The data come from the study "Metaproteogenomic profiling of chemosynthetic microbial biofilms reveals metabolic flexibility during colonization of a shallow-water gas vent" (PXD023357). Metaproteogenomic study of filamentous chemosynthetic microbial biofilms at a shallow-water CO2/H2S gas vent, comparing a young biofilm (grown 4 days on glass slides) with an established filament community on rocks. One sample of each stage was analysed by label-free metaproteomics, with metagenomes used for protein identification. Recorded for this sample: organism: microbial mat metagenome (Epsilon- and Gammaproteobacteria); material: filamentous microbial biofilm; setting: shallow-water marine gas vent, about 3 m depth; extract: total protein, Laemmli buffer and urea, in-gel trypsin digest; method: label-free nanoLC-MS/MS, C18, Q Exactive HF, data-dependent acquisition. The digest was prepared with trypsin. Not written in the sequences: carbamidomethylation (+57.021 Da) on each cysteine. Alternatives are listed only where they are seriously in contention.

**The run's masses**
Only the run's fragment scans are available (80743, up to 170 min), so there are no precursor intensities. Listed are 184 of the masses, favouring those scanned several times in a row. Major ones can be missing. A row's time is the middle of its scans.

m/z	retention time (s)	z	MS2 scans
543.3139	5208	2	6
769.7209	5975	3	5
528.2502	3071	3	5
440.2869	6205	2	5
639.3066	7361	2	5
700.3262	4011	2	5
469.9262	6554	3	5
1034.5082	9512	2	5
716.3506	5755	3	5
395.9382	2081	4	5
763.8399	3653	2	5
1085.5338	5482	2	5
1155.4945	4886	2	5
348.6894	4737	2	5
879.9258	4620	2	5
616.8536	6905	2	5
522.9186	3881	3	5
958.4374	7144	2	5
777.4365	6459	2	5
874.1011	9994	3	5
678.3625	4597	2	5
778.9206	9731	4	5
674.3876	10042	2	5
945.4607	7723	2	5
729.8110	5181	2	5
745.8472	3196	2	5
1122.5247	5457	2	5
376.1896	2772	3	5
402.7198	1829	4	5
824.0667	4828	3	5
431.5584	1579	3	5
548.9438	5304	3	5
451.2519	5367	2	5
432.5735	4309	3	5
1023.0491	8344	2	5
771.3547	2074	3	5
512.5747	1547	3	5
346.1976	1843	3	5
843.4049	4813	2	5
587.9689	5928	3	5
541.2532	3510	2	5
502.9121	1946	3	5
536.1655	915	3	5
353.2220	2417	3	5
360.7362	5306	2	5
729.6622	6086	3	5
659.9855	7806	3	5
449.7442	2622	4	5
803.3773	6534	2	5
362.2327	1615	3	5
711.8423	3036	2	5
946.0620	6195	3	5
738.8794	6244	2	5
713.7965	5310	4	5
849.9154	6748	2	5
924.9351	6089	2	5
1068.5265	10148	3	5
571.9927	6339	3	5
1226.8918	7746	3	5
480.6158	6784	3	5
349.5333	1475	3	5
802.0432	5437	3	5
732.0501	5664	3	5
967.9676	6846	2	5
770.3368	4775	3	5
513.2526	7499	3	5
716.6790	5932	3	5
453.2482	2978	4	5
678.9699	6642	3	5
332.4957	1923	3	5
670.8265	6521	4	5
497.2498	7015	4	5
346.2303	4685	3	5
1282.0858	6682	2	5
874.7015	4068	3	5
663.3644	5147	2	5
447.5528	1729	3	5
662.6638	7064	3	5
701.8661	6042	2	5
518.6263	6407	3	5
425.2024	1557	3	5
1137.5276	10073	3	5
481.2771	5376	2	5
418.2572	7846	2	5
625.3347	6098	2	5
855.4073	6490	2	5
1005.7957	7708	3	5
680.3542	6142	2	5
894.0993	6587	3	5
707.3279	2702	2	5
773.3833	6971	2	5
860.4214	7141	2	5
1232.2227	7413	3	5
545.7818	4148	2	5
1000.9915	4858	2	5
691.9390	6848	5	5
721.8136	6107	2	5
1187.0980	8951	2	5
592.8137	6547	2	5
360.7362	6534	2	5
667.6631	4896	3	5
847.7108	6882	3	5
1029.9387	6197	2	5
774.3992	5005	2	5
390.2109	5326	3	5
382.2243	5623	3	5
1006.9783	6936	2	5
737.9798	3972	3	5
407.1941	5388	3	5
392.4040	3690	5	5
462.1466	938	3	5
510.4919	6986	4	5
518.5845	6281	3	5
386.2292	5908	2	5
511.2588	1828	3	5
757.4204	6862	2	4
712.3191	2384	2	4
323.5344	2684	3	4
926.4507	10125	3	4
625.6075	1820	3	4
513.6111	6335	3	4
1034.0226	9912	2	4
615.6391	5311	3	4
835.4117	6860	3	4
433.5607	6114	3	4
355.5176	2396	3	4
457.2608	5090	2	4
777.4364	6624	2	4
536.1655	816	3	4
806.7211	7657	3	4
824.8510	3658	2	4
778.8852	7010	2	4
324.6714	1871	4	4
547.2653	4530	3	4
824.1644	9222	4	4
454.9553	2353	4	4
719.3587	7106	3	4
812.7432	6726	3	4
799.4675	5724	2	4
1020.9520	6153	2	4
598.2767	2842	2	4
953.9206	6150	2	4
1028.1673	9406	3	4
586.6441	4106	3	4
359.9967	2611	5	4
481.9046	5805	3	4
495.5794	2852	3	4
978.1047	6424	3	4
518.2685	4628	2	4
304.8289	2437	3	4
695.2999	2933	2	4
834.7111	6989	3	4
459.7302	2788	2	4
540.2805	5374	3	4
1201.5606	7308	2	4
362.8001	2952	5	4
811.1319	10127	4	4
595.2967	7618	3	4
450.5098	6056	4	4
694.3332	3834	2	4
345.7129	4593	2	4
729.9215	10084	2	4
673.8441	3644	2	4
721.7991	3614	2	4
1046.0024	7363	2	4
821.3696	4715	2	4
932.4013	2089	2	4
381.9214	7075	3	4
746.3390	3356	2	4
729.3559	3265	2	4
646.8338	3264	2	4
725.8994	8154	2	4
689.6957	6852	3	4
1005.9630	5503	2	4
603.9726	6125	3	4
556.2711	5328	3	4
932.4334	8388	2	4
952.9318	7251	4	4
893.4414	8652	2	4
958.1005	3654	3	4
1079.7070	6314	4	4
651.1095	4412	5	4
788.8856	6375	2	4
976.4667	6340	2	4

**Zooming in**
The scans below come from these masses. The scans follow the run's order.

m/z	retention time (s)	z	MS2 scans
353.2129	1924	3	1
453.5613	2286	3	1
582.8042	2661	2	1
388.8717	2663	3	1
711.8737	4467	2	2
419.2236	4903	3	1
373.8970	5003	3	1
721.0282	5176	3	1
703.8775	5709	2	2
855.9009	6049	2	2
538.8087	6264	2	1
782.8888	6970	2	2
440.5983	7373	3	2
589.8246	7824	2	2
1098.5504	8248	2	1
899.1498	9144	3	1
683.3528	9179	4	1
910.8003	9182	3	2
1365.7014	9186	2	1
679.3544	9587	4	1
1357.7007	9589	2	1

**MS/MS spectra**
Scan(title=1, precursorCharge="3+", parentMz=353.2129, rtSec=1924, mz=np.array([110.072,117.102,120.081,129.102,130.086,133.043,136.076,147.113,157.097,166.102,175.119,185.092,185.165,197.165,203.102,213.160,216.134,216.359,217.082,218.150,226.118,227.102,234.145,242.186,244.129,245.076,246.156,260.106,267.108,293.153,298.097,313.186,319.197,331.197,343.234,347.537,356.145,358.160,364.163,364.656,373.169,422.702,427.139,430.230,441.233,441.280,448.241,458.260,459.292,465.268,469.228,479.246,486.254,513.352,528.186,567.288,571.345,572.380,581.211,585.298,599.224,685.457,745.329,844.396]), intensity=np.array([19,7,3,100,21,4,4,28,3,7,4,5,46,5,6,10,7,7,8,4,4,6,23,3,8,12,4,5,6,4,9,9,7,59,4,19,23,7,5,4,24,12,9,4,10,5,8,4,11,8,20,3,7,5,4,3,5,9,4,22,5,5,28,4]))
Candidates:
- KDELIQALK [very likely, 95%]
Identified fragments: 129.10 y1-H2O, 130.09 y1-NH3, 147.11 y1, 216.13 a2, 226.12 b2-H2O, 227.10 b2-NH3, 242.19 y2-H2O, 244.13 b2, 313.19 internal IQA, 343.23 y6++, 347.54 p-NH3+++, 356.15 b3-NH3, 358.16 internal DEL, 373.17 b3, 441.28 y4-H2O, 458.26 a4, 459.29 y4, 465.27 y8++, 469.23 b4-NH3, 486.25 b4, 572.38 y5, 685.46 y6

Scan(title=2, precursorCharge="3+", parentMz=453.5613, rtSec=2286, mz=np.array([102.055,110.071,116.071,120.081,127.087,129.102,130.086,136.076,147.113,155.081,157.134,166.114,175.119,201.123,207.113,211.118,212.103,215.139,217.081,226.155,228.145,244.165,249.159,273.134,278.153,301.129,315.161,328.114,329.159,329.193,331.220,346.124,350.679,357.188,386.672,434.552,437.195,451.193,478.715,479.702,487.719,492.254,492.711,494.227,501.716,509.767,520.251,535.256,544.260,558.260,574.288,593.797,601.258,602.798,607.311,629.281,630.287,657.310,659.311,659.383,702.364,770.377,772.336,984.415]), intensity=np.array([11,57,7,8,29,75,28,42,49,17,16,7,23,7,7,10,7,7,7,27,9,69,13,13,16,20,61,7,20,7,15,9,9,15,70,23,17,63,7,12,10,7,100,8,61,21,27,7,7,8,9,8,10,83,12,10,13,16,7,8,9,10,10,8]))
Candidates:
- AREYHDETLPK [near certain, 99%]
Identified fragments: 102.06 immonium E, 110.07 immonium H, 129.10 y1-H2O, 130.09 y1-NH3, 136.08 immonium Y, 147.11 y1, 211.12 b2-NH3, 215.14 internal TL, 226.16 y2-H2O, 228.15 b2, 244.17 y2, 273.13 internal YH-CO, 301.13 internal YH, 328.11 internal DET-H2O, 329.16 b5++, 329.19 a3, 346.12 internal DET, 357.19 b3, 386.67 b6++, 451.19 b7++, 492.25 a4, 492.71 b8-H2O++, 501.72 b8++, 520.25 b4, 558.26 b9++, 657.31 b5, 702.36 y6, 772.34 b6, 984.42 b8-H2O

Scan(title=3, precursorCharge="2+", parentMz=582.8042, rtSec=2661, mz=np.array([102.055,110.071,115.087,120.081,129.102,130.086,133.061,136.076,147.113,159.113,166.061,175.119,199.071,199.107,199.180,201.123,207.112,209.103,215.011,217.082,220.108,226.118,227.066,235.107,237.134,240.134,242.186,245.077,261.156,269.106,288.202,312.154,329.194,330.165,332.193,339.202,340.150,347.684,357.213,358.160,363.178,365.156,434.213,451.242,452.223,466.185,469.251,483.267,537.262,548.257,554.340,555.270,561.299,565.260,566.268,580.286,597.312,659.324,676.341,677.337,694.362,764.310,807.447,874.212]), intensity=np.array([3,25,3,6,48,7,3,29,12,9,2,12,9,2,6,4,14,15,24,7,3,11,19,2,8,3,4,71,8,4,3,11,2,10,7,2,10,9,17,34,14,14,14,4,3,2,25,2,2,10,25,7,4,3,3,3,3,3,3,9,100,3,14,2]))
Candidates:
- EDIIPQHANK [near certain, 99%]
Identified fragments: 102.06 a1, 110.07 immonium H, 129.10 y1-H2O, 130.09 y1-NH3, 147.11 y1, 209.10 internal HA, 217.08 a2, 226.12 internal PQ, 227.07 b2-H2O, 245.08 b2, 261.16 y2, 330.17 a3, 332.19 y3, 339.20 internal IPQ, 340.15 b3-H2O, 347.68 y6++, 358.16 b3, 363.18 internal PQH, 434.21 internal PQHA, 451.24 y4-H2O, 452.22 y4-NH3, 469.25 y4, 548.26 internal PQHAN, 580.29 y5-NH3, 597.31 y5, 677.34 y6-NH3, 694.36 y6, 807.45 y7

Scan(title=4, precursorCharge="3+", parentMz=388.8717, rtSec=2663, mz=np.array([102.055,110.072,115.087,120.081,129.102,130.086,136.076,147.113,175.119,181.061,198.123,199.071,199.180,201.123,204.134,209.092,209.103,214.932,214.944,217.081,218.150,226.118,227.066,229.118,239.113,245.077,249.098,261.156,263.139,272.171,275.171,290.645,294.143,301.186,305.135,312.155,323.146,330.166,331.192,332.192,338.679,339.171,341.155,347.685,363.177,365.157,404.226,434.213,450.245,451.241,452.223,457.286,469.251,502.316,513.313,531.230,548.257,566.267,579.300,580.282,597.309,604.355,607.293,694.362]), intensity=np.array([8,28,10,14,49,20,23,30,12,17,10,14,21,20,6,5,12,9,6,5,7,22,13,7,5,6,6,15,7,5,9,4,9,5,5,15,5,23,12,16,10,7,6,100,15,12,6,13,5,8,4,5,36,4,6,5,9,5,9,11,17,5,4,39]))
The same neutral mass as scan 3, at another charge and at about the same time. Shared peaks include that scan's b2, y1, y2, y3, y4, y5, y6 and y6++.
Candidates:
- EDIIPQHANK [near certain, 99%]
Identified fragments: 102.06 a1, 110.07 immonium H, 129.10 y1-H2O, 130.09 y1-NH3, 147.11 y1, 198.12 internal PQ-CO, 201.12 internal DI-CO, 209.10 internal HA, 217.08 a2, 226.12 internal PQ, 227.07 b2-H2O, 229.12 internal DI, 245.08 b2, 261.16 y2, 290.65 y5-NH3++, 323.15 internal HAN, 330.17 a3, 332.19 y3, 339.17 y6-NH3++, 347.69 y6++, 363.18 internal PQH, 404.23 y7++, 434.21 internal PQHA, 451.24 y4-H2O, 452.22 y4-NH3, 469.25 y4, 548.26 internal PQHAN, 580.28 y5-NH3, 597.31 y5, 694.36 y6

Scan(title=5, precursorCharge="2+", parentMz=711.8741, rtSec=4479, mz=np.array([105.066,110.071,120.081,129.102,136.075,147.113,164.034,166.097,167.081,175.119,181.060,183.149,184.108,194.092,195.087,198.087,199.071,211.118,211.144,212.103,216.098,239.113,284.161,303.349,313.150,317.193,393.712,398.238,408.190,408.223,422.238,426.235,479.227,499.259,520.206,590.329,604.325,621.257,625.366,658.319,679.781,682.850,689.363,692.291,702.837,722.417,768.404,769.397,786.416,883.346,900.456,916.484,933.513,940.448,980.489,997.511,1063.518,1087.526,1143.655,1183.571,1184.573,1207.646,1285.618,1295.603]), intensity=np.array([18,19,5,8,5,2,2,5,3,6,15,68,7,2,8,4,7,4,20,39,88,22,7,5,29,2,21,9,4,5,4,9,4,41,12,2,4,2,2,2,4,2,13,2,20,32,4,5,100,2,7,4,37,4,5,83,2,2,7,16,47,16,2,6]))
Candidates:
- SQPIPNPPLAM[Oxidation]NK [near certain, 99%]
Identified fragments: 129.10 y1-H2O, 147.11 y1, 183.15 internal PI-CO, 184.11 internal PN-CO, 198.09 b2-H2O, 199.07 b2-NH3, 211.14 internal PI, 212.10 internal PN, 216.10 b2, 313.15 b3, 393.71 y7++, 398.24 a4, 408.19 y3, 408.22 b4-H2O, 422.24 internal PIPN, 426.24 b4, 479.23 y4, 499.26 y9++, 590.33 internal PNPPLA, 604.33 y11++, 625.37 y6-CH4SO, 689.36 y6, 722.42 y7-CH4SO, 769.40 y7-NH3, 786.42 y7, 900.46 y8, 933.51 y9-CH4SO, 980.49 y9-NH3, 997.51 y9, 1143.66 y11-CH4SO, 1207.65 y11

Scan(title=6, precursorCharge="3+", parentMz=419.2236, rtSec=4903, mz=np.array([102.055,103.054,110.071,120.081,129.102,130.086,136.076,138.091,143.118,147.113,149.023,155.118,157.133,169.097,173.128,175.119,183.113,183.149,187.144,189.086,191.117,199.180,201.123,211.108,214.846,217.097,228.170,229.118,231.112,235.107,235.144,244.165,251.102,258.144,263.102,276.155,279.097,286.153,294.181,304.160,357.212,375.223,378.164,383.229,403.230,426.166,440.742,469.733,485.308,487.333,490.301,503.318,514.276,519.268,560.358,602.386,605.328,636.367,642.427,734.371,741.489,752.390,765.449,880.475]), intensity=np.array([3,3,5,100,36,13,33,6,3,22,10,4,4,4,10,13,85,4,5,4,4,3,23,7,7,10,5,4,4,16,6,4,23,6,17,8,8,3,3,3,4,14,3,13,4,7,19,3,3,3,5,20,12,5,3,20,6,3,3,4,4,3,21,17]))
Candidates:
- EVFDYVKVEK [near certain, 99%]
Identified fragments: 102.06 a1, 120.08 immonium F, 129.10 y1-H2O, 130.09 y1-NH3, 136.08 immonium Y, 147.11 y1, 201.12 a2, 211.11 b2-H2O, 228.17 internal VK, 229.12 b2, 235.11 internal FD-CO, 251.10 internal DY-CO, 258.14 y2-H2O, 263.10 internal FD, 276.16 y2, 279.10 internal DY, 357.21 y3-H2O, 375.22 y3, 378.16 internal DYV, 383.23 y6++, 426.17 internal FDY, 440.74 y7++, 485.31 y4-H2O, 490.30 internal YVKV, 503.32 y4, 514.28 y8++, 602.39 y5, 765.45 y6, 880.48 y7

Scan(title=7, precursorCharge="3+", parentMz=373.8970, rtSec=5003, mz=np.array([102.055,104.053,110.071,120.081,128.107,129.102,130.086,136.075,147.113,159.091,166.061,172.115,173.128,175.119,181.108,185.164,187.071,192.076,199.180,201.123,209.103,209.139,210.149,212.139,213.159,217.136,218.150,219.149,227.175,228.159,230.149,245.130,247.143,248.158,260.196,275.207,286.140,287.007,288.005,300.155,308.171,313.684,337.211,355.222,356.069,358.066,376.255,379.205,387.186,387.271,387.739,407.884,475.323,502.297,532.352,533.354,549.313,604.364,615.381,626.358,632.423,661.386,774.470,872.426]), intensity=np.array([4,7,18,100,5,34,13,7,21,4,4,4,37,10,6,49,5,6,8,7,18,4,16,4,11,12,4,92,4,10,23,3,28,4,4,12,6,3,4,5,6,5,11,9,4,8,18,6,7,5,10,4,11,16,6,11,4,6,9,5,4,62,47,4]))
Candidates:
- VFVLGEVSK[Methyl]K [toss-up, 60%]
Identified fragments: 102.06 immonium E, 120.08 immonium F, 129.10 y1-H2O, 130.09 y1-NH3, 147.11 y1, 185.16 internal VL-CO, 187.07 internal GE, 212.14 internal SK[Methyl]-H2O, 213.16 internal VL, 219.15 a2, 230.15 internal SK[Methyl], 247.14 b2, 286.14 internal GEV, 300.16 internal LGE, 376.26 y3, 387.74 y7++, 475.32 y4, 502.30 y9-NH3++, 604.36 y5, 661.39 y6, 774.47 y7

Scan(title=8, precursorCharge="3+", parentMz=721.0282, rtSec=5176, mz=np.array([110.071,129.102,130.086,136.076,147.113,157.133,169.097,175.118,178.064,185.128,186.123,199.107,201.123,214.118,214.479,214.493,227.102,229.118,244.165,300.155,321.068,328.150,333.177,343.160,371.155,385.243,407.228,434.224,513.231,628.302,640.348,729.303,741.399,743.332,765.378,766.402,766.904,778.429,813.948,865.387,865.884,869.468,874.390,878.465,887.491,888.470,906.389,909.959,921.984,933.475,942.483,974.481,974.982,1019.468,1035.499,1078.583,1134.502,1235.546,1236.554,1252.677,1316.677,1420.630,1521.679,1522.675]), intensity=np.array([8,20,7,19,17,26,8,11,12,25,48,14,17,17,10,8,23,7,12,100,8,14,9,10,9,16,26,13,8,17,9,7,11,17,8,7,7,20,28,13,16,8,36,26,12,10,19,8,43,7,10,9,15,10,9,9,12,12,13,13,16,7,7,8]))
Candidates:
- NVETADSKPAM[Oxidation]LFTGSIHAR [very likely, 90%]
Identified fragments: 110.07 immonium H, 175.12 y1, 186.12 a2, 214.12 b2, 343.16 b3, 628.30 b12-H2O++, 640.35 y6, 741.40 y7, 766.40 y14++, 766.90 y14++ 13C, 888.47 y8, 909.96 y17++, 942.48 y18-CH4SO++, 974.48 y18++, 974.98 y18++ 13C, 1252.68 y12-CH4SO, 1316.68 y12

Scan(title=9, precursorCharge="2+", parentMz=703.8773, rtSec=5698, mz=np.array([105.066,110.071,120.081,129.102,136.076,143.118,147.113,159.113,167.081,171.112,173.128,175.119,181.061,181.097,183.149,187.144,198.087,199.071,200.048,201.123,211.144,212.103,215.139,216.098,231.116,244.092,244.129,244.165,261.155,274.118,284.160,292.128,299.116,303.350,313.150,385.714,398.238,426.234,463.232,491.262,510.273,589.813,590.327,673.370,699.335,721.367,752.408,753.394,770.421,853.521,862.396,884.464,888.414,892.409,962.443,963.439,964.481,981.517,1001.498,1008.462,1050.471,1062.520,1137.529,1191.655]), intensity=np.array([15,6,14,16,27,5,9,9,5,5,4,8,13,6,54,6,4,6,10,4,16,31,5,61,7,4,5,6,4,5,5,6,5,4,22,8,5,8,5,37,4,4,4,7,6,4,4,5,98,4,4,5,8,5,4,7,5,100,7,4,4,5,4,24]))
Relative to scan 5, the neutral mass is about 15.99 Da lighter. Shared peaks include that scan's b2, b3, b4 and y1. Shifted by that mass, divided by the ion's charge: that scan's y4 to 463.23, y6 to 673.37, y7 to 770.42, y7++ to 385.71, y8 to 884.46.
Candidates:
- SQPIPNPPLAMNK [near certain, 99%]
Identified fragments: 129.10 y1-H2O, 147.11 y1, 183.15 internal PI-CO, 198.09 b2-H2O, 199.07 b2-NH3, 211.14 internal PI, 212.10 internal PN, 216.10 b2, 244.13 y2-NH3, 261.16 y2, 313.15 b3, 385.71 y7++, 398.24 a4, 426.23 b4, 463.23 y4, 491.26 y9++, 510.27 internal PPLAM, 590.33 internal PNPPLA, 673.37 y6, 753.39 y7-NH3, 770.42 y7, 884.46 y8, 981.52 y9, 1191.66 y11

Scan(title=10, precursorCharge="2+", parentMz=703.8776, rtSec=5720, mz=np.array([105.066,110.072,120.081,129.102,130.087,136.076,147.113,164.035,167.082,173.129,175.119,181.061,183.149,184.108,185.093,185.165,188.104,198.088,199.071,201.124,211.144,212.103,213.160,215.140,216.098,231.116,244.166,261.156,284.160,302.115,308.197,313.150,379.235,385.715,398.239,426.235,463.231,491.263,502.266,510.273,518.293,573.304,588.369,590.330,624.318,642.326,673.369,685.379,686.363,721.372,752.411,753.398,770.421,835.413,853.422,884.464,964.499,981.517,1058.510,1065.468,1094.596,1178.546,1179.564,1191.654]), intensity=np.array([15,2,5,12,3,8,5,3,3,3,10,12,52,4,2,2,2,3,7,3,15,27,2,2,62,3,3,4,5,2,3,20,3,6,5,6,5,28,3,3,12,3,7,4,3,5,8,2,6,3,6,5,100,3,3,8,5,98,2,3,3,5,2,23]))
The same precursor as scan 9 and at about the same time. The peaks in common include that scan's y4, y6, y7, y7++, y8, y9, y9++ and y11.
Candidates:
- SQPIPNPPLAMNK [near certain, 99%]
Identified fragments: 129.10 y1-H2O, 130.09 y1-NH3, 147.11 y1, 183.15 internal PI-CO, 184.11 internal PN-CO, 188.10 a2, 198.09 b2-H2O, 199.07 b2-NH3, 211.14 internal PI, 212.10 internal PN, 216.10 b2, 261.16 y2, 308.20 internal PIP, 313.15 b3, 379.24 internal PPLA, 385.72 y7++, 398.24 a4, 426.24 b4, 463.23 y4, 491.26 y9++, 510.27 internal PPLAM, 590.33 internal PNPPLA, 624.32 internal PPLAMN, 673.37 y6, 753.40 y7-NH3, 770.42 y7, 884.46 y8, 964.50 y9-NH3, 981.52 y9, 1094.60 y10, 1191.65 y11

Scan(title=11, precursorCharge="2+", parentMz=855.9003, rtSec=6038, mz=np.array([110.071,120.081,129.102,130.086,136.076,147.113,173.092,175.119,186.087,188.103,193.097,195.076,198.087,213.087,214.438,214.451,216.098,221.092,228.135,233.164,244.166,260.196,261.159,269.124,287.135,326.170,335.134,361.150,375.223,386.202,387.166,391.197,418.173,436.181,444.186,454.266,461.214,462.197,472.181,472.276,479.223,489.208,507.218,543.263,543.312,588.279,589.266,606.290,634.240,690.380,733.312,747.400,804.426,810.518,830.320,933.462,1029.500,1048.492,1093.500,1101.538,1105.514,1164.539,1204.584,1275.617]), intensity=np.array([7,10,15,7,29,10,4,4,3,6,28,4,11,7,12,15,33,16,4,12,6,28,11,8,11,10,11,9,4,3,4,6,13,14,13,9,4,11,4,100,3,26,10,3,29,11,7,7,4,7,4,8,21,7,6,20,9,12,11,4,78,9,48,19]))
Candidates:
- GYNTAVGDEGGFAPDLK [near certain, 99%]
Identified fragments: 120.08 immonium F, 129.10 y1-H2O, 130.09 y1-NH3, 136.08 immonium Y, 147.11 y1, 173.09 internal TA, 188.10 internal NT-CO, 193.10 a2, 198.09 internal NT-H2O, 213.09 internal PD, 216.10 internal NT, 221.09 b2, 228.14 internal AVG, 260.20 y2, 269.12 internal NTA-H2O, 287.14 internal NTA, 326.17 internal PDL, 335.13 b3, 375.22 y3, 386.20 internal NTAV, 418.17 b4-H2O, 436.18 b4, 454.27 y4-H2O, 472.28 y4, 479.22 a5, 489.21 b5-H2O, 507.22 b5, 543.31 y5, 588.28 b6-H2O, 589.27 b6-NH3, 606.29 b6, 690.38 y6, 747.40 y7, 804.43 y8, 933.46 y9, 1048.49 y10, 1105.51 y11, 1204.58 y12, 1275.62 y13

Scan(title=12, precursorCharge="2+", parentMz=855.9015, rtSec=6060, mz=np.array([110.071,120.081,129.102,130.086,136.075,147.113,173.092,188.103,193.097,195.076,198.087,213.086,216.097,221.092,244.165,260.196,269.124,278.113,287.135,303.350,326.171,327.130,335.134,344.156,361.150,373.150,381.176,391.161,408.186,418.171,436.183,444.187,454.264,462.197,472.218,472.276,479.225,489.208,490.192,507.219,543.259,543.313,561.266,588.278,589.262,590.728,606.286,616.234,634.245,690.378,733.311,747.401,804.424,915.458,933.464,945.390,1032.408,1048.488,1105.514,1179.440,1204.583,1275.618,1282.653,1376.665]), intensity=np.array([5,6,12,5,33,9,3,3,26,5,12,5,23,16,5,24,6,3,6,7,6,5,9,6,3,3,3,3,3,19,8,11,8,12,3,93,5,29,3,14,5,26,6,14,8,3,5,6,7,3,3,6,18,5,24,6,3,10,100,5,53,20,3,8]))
The same precursor as scan 11 and at about the same time. The peaks in common include that scan's y6, y7, y8, y9, y10, y11, y12 and y13.
Candidates:
- GYNTAVGDEGGFAPDLK [near certain, 99%]
Identified fragments: 120.08 immonium F, 129.10 y1-H2O, 130.09 y1-NH3, 136.08 immonium Y, 147.11 y1, 173.09 internal TA, 188.10 internal NT-CO, 193.10 a2, 198.09 internal NT-H2O, 213.09 internal PD, 216.10 internal NT, 221.09 b2, 260.20 y2, 269.12 internal NTA-H2O, 278.11 internal YN, 287.14 internal NTA, 326.17 internal PDL, 335.13 b3, 391.16 internal EGGF, 408.19 a4, 418.17 b4-H2O, 436.18 b4, 454.26 y4-H2O, 472.28 y4, 479.23 a5, 489.21 b5-H2O, 490.19 b5-NH3, 507.22 b5, 543.31 y5, 588.28 b6-H2O, 589.26 b6-NH3, 606.29 b6, 690.38 y6, 747.40 y7, 804.42 y8, 915.46 y9-H2O, 933.46 y9, 1048.49 y10, 1105.51 y11, 1204.58 y12, 1275.62 y13, 1376.67 y14

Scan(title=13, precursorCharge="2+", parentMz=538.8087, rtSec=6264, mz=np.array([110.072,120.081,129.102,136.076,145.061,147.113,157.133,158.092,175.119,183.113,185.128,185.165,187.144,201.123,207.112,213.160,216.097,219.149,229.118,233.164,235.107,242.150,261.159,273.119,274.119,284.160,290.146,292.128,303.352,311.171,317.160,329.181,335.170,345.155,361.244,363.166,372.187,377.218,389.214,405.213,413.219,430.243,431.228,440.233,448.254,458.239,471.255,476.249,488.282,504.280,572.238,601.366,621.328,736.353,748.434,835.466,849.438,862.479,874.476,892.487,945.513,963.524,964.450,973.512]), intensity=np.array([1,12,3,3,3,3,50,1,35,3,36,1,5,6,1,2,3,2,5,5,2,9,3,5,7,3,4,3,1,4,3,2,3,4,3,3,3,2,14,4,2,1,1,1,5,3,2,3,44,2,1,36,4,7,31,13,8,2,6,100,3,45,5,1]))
Candidates:
- LAGSFIVVDR [near certain, 99%]
Identified fragments: 120.08 immonium F, 145.06 internal GS, 157.13 a2, 158.09 y1-NH3, 175.12 y1, 185.13 b2, 185.17 internal IV-CO, 207.11 internal SF-CO, 213.16 internal IV, 216.10 internal AGS, 233.16 internal FI-CO, 235.11 internal SF, 242.15 b3, 261.16 internal FI, 273.12 y2-NH3, 274.12 internal GSF-H2O, 290.15 y2, 292.13 internal GSF, 311.17 b4-H2O, 329.18 b4, 363.17 internal AGSF, 372.19 y3-NH3, 389.21 y3, 405.21 internal GSFI, 448.25 a5, 458.24 b5-H2O, 471.26 y4-NH3, 476.25 b5, 488.28 y4, 601.37 y5, 748.43 y6, 835.47 y7, 874.48 y8-H2O, 892.49 y8, 945.51 y9-H2O, 963.52 y9

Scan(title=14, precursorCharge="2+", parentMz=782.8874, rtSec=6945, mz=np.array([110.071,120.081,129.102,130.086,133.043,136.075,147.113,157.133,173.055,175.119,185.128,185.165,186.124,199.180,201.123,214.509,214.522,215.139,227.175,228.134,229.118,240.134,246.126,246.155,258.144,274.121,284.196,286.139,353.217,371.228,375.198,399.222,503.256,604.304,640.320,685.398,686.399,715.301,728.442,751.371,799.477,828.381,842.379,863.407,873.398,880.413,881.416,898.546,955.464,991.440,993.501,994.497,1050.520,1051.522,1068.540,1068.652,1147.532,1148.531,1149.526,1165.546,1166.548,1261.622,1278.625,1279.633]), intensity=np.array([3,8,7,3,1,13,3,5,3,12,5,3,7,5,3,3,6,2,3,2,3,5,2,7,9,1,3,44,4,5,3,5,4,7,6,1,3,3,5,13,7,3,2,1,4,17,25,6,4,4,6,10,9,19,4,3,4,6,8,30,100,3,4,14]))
Candidates:
- GDIINGIEFTEEAR as its M+1 isotope [near certain, 99%]
Identified fragments: 120.08 immonium F, 173.06 b2, 175.12 y1, 246.16 y2, 258.14 a3, 286.14 b3, 371.23 a4, 375.20 y3, 399.22 b4, 994.50 y8, 1147.53 y10-H2O, 1148.53 y10-NH3, 1149.53 y10-NH3 13C, 1165.55 y10, 1166.55 y10 13C, 1261.62 y11-NH3, 1278.63 y11, 1279.63 y11 13C

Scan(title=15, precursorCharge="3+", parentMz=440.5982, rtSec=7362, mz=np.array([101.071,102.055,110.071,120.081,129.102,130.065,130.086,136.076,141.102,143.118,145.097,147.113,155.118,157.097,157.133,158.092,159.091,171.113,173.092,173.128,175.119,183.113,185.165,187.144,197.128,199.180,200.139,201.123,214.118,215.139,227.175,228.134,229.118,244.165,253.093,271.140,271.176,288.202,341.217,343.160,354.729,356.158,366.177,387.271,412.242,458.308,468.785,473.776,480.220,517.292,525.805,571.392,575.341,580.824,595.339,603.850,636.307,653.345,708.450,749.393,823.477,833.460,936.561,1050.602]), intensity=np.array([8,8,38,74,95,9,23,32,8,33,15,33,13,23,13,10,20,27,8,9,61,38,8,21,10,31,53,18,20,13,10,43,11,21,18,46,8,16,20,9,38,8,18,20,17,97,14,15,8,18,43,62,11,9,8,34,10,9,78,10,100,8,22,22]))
Candidates:
- LGVNIDHIAVLR [near certain, 99%]
Identified fragments: 110.07 immonium H, 129.10 internal GV-CO, 143.12 a2, 157.10 internal GV, 158.09 y1-NH3, 171.11 b2, 175.12 y1, 200.14 internal NI-CO, 201.12 internal ID-CO, 214.12 internal VN, 228.13 internal NI, 229.12 internal ID, 253.09 internal DH, 271.14 internal GVN, 271.18 y2-NH3, 288.20 y2, 343.16 internal NID, 354.73 y6++, 366.18 internal IDH, 387.27 y3, 412.24 y7++, 458.31 y4, 468.79 y8++, 480.22 internal NIDH, 517.29 y9-NH3++, 525.81 y9++, 571.39 y5, 575.34 y10++, 595.34 y11-NH3++, 603.85 y11++, 708.45 y6, 749.39 b7, 823.48 y7, 936.56 y8, 1050.60 y9

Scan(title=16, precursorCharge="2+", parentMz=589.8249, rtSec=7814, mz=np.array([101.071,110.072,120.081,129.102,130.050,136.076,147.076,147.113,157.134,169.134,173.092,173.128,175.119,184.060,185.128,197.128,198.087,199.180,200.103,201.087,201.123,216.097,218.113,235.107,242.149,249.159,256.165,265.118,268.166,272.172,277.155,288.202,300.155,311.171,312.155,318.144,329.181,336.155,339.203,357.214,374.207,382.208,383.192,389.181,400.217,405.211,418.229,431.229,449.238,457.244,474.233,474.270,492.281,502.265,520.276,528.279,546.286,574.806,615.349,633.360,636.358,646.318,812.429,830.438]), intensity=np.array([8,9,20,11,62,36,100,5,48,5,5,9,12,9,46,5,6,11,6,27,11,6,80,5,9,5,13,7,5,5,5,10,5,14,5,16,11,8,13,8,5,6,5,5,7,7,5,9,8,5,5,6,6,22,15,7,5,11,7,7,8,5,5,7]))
Candidates:
- ALTAYIQSIAQ [very likely, 95%]
Identified fragments: 101.07 immonium Q, 130.05 y1-NH3, 136.08 immonium Y, 147.08 y1, 157.13 a2, 173.09 internal TA, 173.13 internal SI-CO, 185.13 b2, 198.09 internal QS-H2O, 200.10 y2-H2O, 201.09 y2-NH3, 201.12 internal SI, 216.10 internal QS, 218.11 y2, 235.11 internal AY, 242.15 internal IQ, 249.16 internal YI-CO, 268.17 b3-H2O, 277.16 internal YI, 311.17 internal IQS-H2O, 318.14 internal TAY-H2O, 329.18 internal IQS, 336.16 internal TAY, 339.20 b4-H2O, 357.21 b4, 400.22 y4-H2O, 405.21 internal YIQ, 418.23 y4, 449.24 internal LTAY, 492.28 a5, 502.27 b5-H2O, 520.28 b5, 528.28 y5-H2O, 546.29 y5, 615.35 b6-H2O, 633.36 b6, 830.44 b8-H2O

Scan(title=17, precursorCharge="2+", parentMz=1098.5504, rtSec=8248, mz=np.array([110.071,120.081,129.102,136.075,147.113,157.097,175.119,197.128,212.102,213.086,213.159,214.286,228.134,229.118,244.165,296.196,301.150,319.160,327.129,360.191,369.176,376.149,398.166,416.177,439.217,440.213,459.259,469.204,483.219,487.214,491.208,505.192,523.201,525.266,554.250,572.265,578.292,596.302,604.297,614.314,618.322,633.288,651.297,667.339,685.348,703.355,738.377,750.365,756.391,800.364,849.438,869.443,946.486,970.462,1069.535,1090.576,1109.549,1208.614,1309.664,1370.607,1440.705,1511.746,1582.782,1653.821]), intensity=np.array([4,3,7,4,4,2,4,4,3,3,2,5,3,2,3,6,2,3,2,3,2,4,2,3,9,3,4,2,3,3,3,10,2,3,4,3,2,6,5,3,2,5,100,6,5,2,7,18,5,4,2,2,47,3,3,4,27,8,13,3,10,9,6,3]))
Candidates:
- GVLN[Deamidated]GTAAAMTVYPVVPDYEK [very likely, 95%]
Identified fragments: 129.10 a2, 136.08 immonium Y, 147.11 y1, 157.10 b2, 197.13 internal PV, 213.09 internal PD, 213.16 internal VL, 229.12 internal LN[Deamidated], 296.20 internal PVV, 301.15 internal GTAA, 360.19 internal VYP, 376.15 internal PDY, 439.22 y3, 459.26 internal VYPV, 505.19 internal PDYE, 525.27 b6-H2O, 554.25 y4, 596.30 b7-H2O, 614.31 b7, 633.29 y5-H2O, 651.30 y5, 667.34 b8-H2O, 685.35 b8, 738.38 b9-H2O, 750.37 y6, 756.39 b9, 849.44 y7, 946.49 y8, 970.46 b11-H2O, 1069.54 b12-H2O, 1109.55 y9, 1208.61 y10, 1309.66 y11, 1440.71 y12, 1511.75 y13, 1582.78 y14, 1653.82 y15

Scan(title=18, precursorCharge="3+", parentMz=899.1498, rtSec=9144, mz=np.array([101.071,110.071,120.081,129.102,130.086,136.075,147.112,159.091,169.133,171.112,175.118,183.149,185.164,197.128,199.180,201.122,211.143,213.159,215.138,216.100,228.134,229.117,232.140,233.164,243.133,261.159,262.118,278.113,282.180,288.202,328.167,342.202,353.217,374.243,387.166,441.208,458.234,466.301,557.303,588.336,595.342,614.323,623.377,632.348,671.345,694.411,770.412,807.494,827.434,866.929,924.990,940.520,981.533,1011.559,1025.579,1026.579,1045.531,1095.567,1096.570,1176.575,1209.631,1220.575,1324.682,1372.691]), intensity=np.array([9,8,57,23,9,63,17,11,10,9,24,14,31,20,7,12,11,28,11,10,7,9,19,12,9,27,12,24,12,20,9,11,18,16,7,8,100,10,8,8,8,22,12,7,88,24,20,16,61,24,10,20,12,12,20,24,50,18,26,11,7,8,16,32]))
Candidates:
- VIEPIAAISTGSLGLDMALGIGGVPEGR as its M+2 isotope [toss-up, 45%]
- VIEPLAAISTGSLGLDMALGIGGVPEGR as its M+2 isotope [toss-up, 45%]
I/L variants: identical fragment masses.
Identified fragments, taking the likeliest candidate: 175.12 y1, 185.16 a2, 213.16 b2, 228.13 internal GIG, 232.14 y2, 282.18 internal PIA, 342.20 b3, 353.22 internal PIAA, 441.21 y4-NH3, 458.23 y4, 466.30 internal PIAAI, 557.30 y5, 614.32 y6, 623.38 b6, 671.35 y7, 694.41 b7, 807.49 b8, 1025.58 y11, 1026.58 y11 13C

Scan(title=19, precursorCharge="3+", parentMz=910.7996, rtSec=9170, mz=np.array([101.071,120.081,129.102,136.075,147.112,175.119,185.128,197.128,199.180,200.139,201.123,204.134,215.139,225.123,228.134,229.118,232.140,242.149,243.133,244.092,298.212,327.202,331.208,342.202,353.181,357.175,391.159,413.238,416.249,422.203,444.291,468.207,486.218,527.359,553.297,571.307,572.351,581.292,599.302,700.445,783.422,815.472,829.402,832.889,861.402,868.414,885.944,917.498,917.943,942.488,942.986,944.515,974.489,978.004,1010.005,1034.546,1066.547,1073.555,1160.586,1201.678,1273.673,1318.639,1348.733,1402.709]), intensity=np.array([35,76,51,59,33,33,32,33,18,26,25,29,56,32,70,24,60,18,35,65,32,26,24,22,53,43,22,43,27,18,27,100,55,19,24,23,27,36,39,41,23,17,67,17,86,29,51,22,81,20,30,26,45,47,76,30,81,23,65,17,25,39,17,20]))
Candidates: no confident match

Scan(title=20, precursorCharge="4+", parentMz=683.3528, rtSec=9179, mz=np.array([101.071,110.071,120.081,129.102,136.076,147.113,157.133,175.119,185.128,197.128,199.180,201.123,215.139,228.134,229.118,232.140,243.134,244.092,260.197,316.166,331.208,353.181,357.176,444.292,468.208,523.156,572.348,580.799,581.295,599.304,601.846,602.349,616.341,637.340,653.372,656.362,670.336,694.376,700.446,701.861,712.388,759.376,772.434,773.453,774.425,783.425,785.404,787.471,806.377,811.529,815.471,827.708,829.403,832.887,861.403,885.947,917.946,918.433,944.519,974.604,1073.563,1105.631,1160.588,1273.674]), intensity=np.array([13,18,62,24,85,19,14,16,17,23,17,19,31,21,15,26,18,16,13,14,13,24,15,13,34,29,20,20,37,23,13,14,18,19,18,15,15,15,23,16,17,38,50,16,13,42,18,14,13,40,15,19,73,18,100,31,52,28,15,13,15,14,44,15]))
Candidates: unknown

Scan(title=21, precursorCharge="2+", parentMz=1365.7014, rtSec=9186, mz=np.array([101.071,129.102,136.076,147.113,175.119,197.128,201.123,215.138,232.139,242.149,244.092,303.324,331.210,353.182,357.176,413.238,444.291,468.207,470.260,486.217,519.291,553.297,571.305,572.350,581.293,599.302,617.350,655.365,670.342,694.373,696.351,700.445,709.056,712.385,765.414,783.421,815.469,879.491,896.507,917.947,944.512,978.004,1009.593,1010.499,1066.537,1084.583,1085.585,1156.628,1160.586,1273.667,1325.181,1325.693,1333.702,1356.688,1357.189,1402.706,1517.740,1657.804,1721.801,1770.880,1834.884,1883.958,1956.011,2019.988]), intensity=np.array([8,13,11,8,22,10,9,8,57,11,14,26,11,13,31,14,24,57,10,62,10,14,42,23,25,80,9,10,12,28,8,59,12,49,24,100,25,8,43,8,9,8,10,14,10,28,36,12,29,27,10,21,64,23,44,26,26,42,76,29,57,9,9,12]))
Candidates: no reliable match

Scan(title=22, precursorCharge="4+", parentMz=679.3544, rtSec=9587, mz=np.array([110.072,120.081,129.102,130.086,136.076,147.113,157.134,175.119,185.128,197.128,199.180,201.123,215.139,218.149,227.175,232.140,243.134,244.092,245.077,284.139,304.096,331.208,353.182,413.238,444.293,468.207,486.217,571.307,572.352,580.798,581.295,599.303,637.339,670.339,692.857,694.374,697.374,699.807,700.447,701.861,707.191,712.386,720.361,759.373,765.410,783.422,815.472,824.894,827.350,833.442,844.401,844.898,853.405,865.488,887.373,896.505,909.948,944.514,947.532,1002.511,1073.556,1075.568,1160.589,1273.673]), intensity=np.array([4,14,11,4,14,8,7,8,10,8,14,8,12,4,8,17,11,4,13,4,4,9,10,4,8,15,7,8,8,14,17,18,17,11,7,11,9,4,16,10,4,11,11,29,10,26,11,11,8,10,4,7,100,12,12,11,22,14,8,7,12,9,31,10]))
Candidates: no reliable match

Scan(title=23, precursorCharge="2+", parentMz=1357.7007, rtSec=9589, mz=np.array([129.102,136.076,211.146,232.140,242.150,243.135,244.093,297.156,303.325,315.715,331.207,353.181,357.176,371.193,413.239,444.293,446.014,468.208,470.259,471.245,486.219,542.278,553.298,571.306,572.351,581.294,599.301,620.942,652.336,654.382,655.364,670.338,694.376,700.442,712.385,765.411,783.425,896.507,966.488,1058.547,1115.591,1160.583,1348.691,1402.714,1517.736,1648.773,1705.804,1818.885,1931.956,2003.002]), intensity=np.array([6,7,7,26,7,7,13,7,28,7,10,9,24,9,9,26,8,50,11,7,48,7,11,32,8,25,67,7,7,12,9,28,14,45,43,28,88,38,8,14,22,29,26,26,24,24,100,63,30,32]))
Candidates: not identified

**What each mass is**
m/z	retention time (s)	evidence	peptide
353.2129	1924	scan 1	KDELIQALK
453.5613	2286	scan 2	AREYHDETLPK
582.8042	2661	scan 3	EDIIPQHANK
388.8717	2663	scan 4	EDIIPQHANK
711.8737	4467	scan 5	SQPIPNPPLAM[Oxidation]NK
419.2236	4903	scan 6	EVFDYVKVEK
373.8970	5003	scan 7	VFVLGEVSK[Methyl]K (uncertain)
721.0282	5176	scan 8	NVETADSKPAM[Oxidation]LFTGSIHAR
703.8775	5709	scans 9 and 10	SQPIPNPPLAMNK
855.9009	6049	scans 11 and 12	GYNTAVGDEGGFAPDLK
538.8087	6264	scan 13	LAGSFIVVDR
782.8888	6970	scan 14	GDIINGIEFTEEAR as its M+1 isotope
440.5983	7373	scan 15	LGVNIDHIAVLR
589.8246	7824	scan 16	ALTAYIQSIAQ
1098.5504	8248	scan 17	GVLN[Deamidated]GTAAAMTVYPVVPDYEK
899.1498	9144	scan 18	VIEPIAAISTGSLGLDMALGIGGVPEGR as its M+2 isotope (I or L uncertain)
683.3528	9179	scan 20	unassigned
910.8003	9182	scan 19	unassigned
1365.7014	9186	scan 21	unassigned
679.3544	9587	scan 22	unassigned
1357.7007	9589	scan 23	unassigned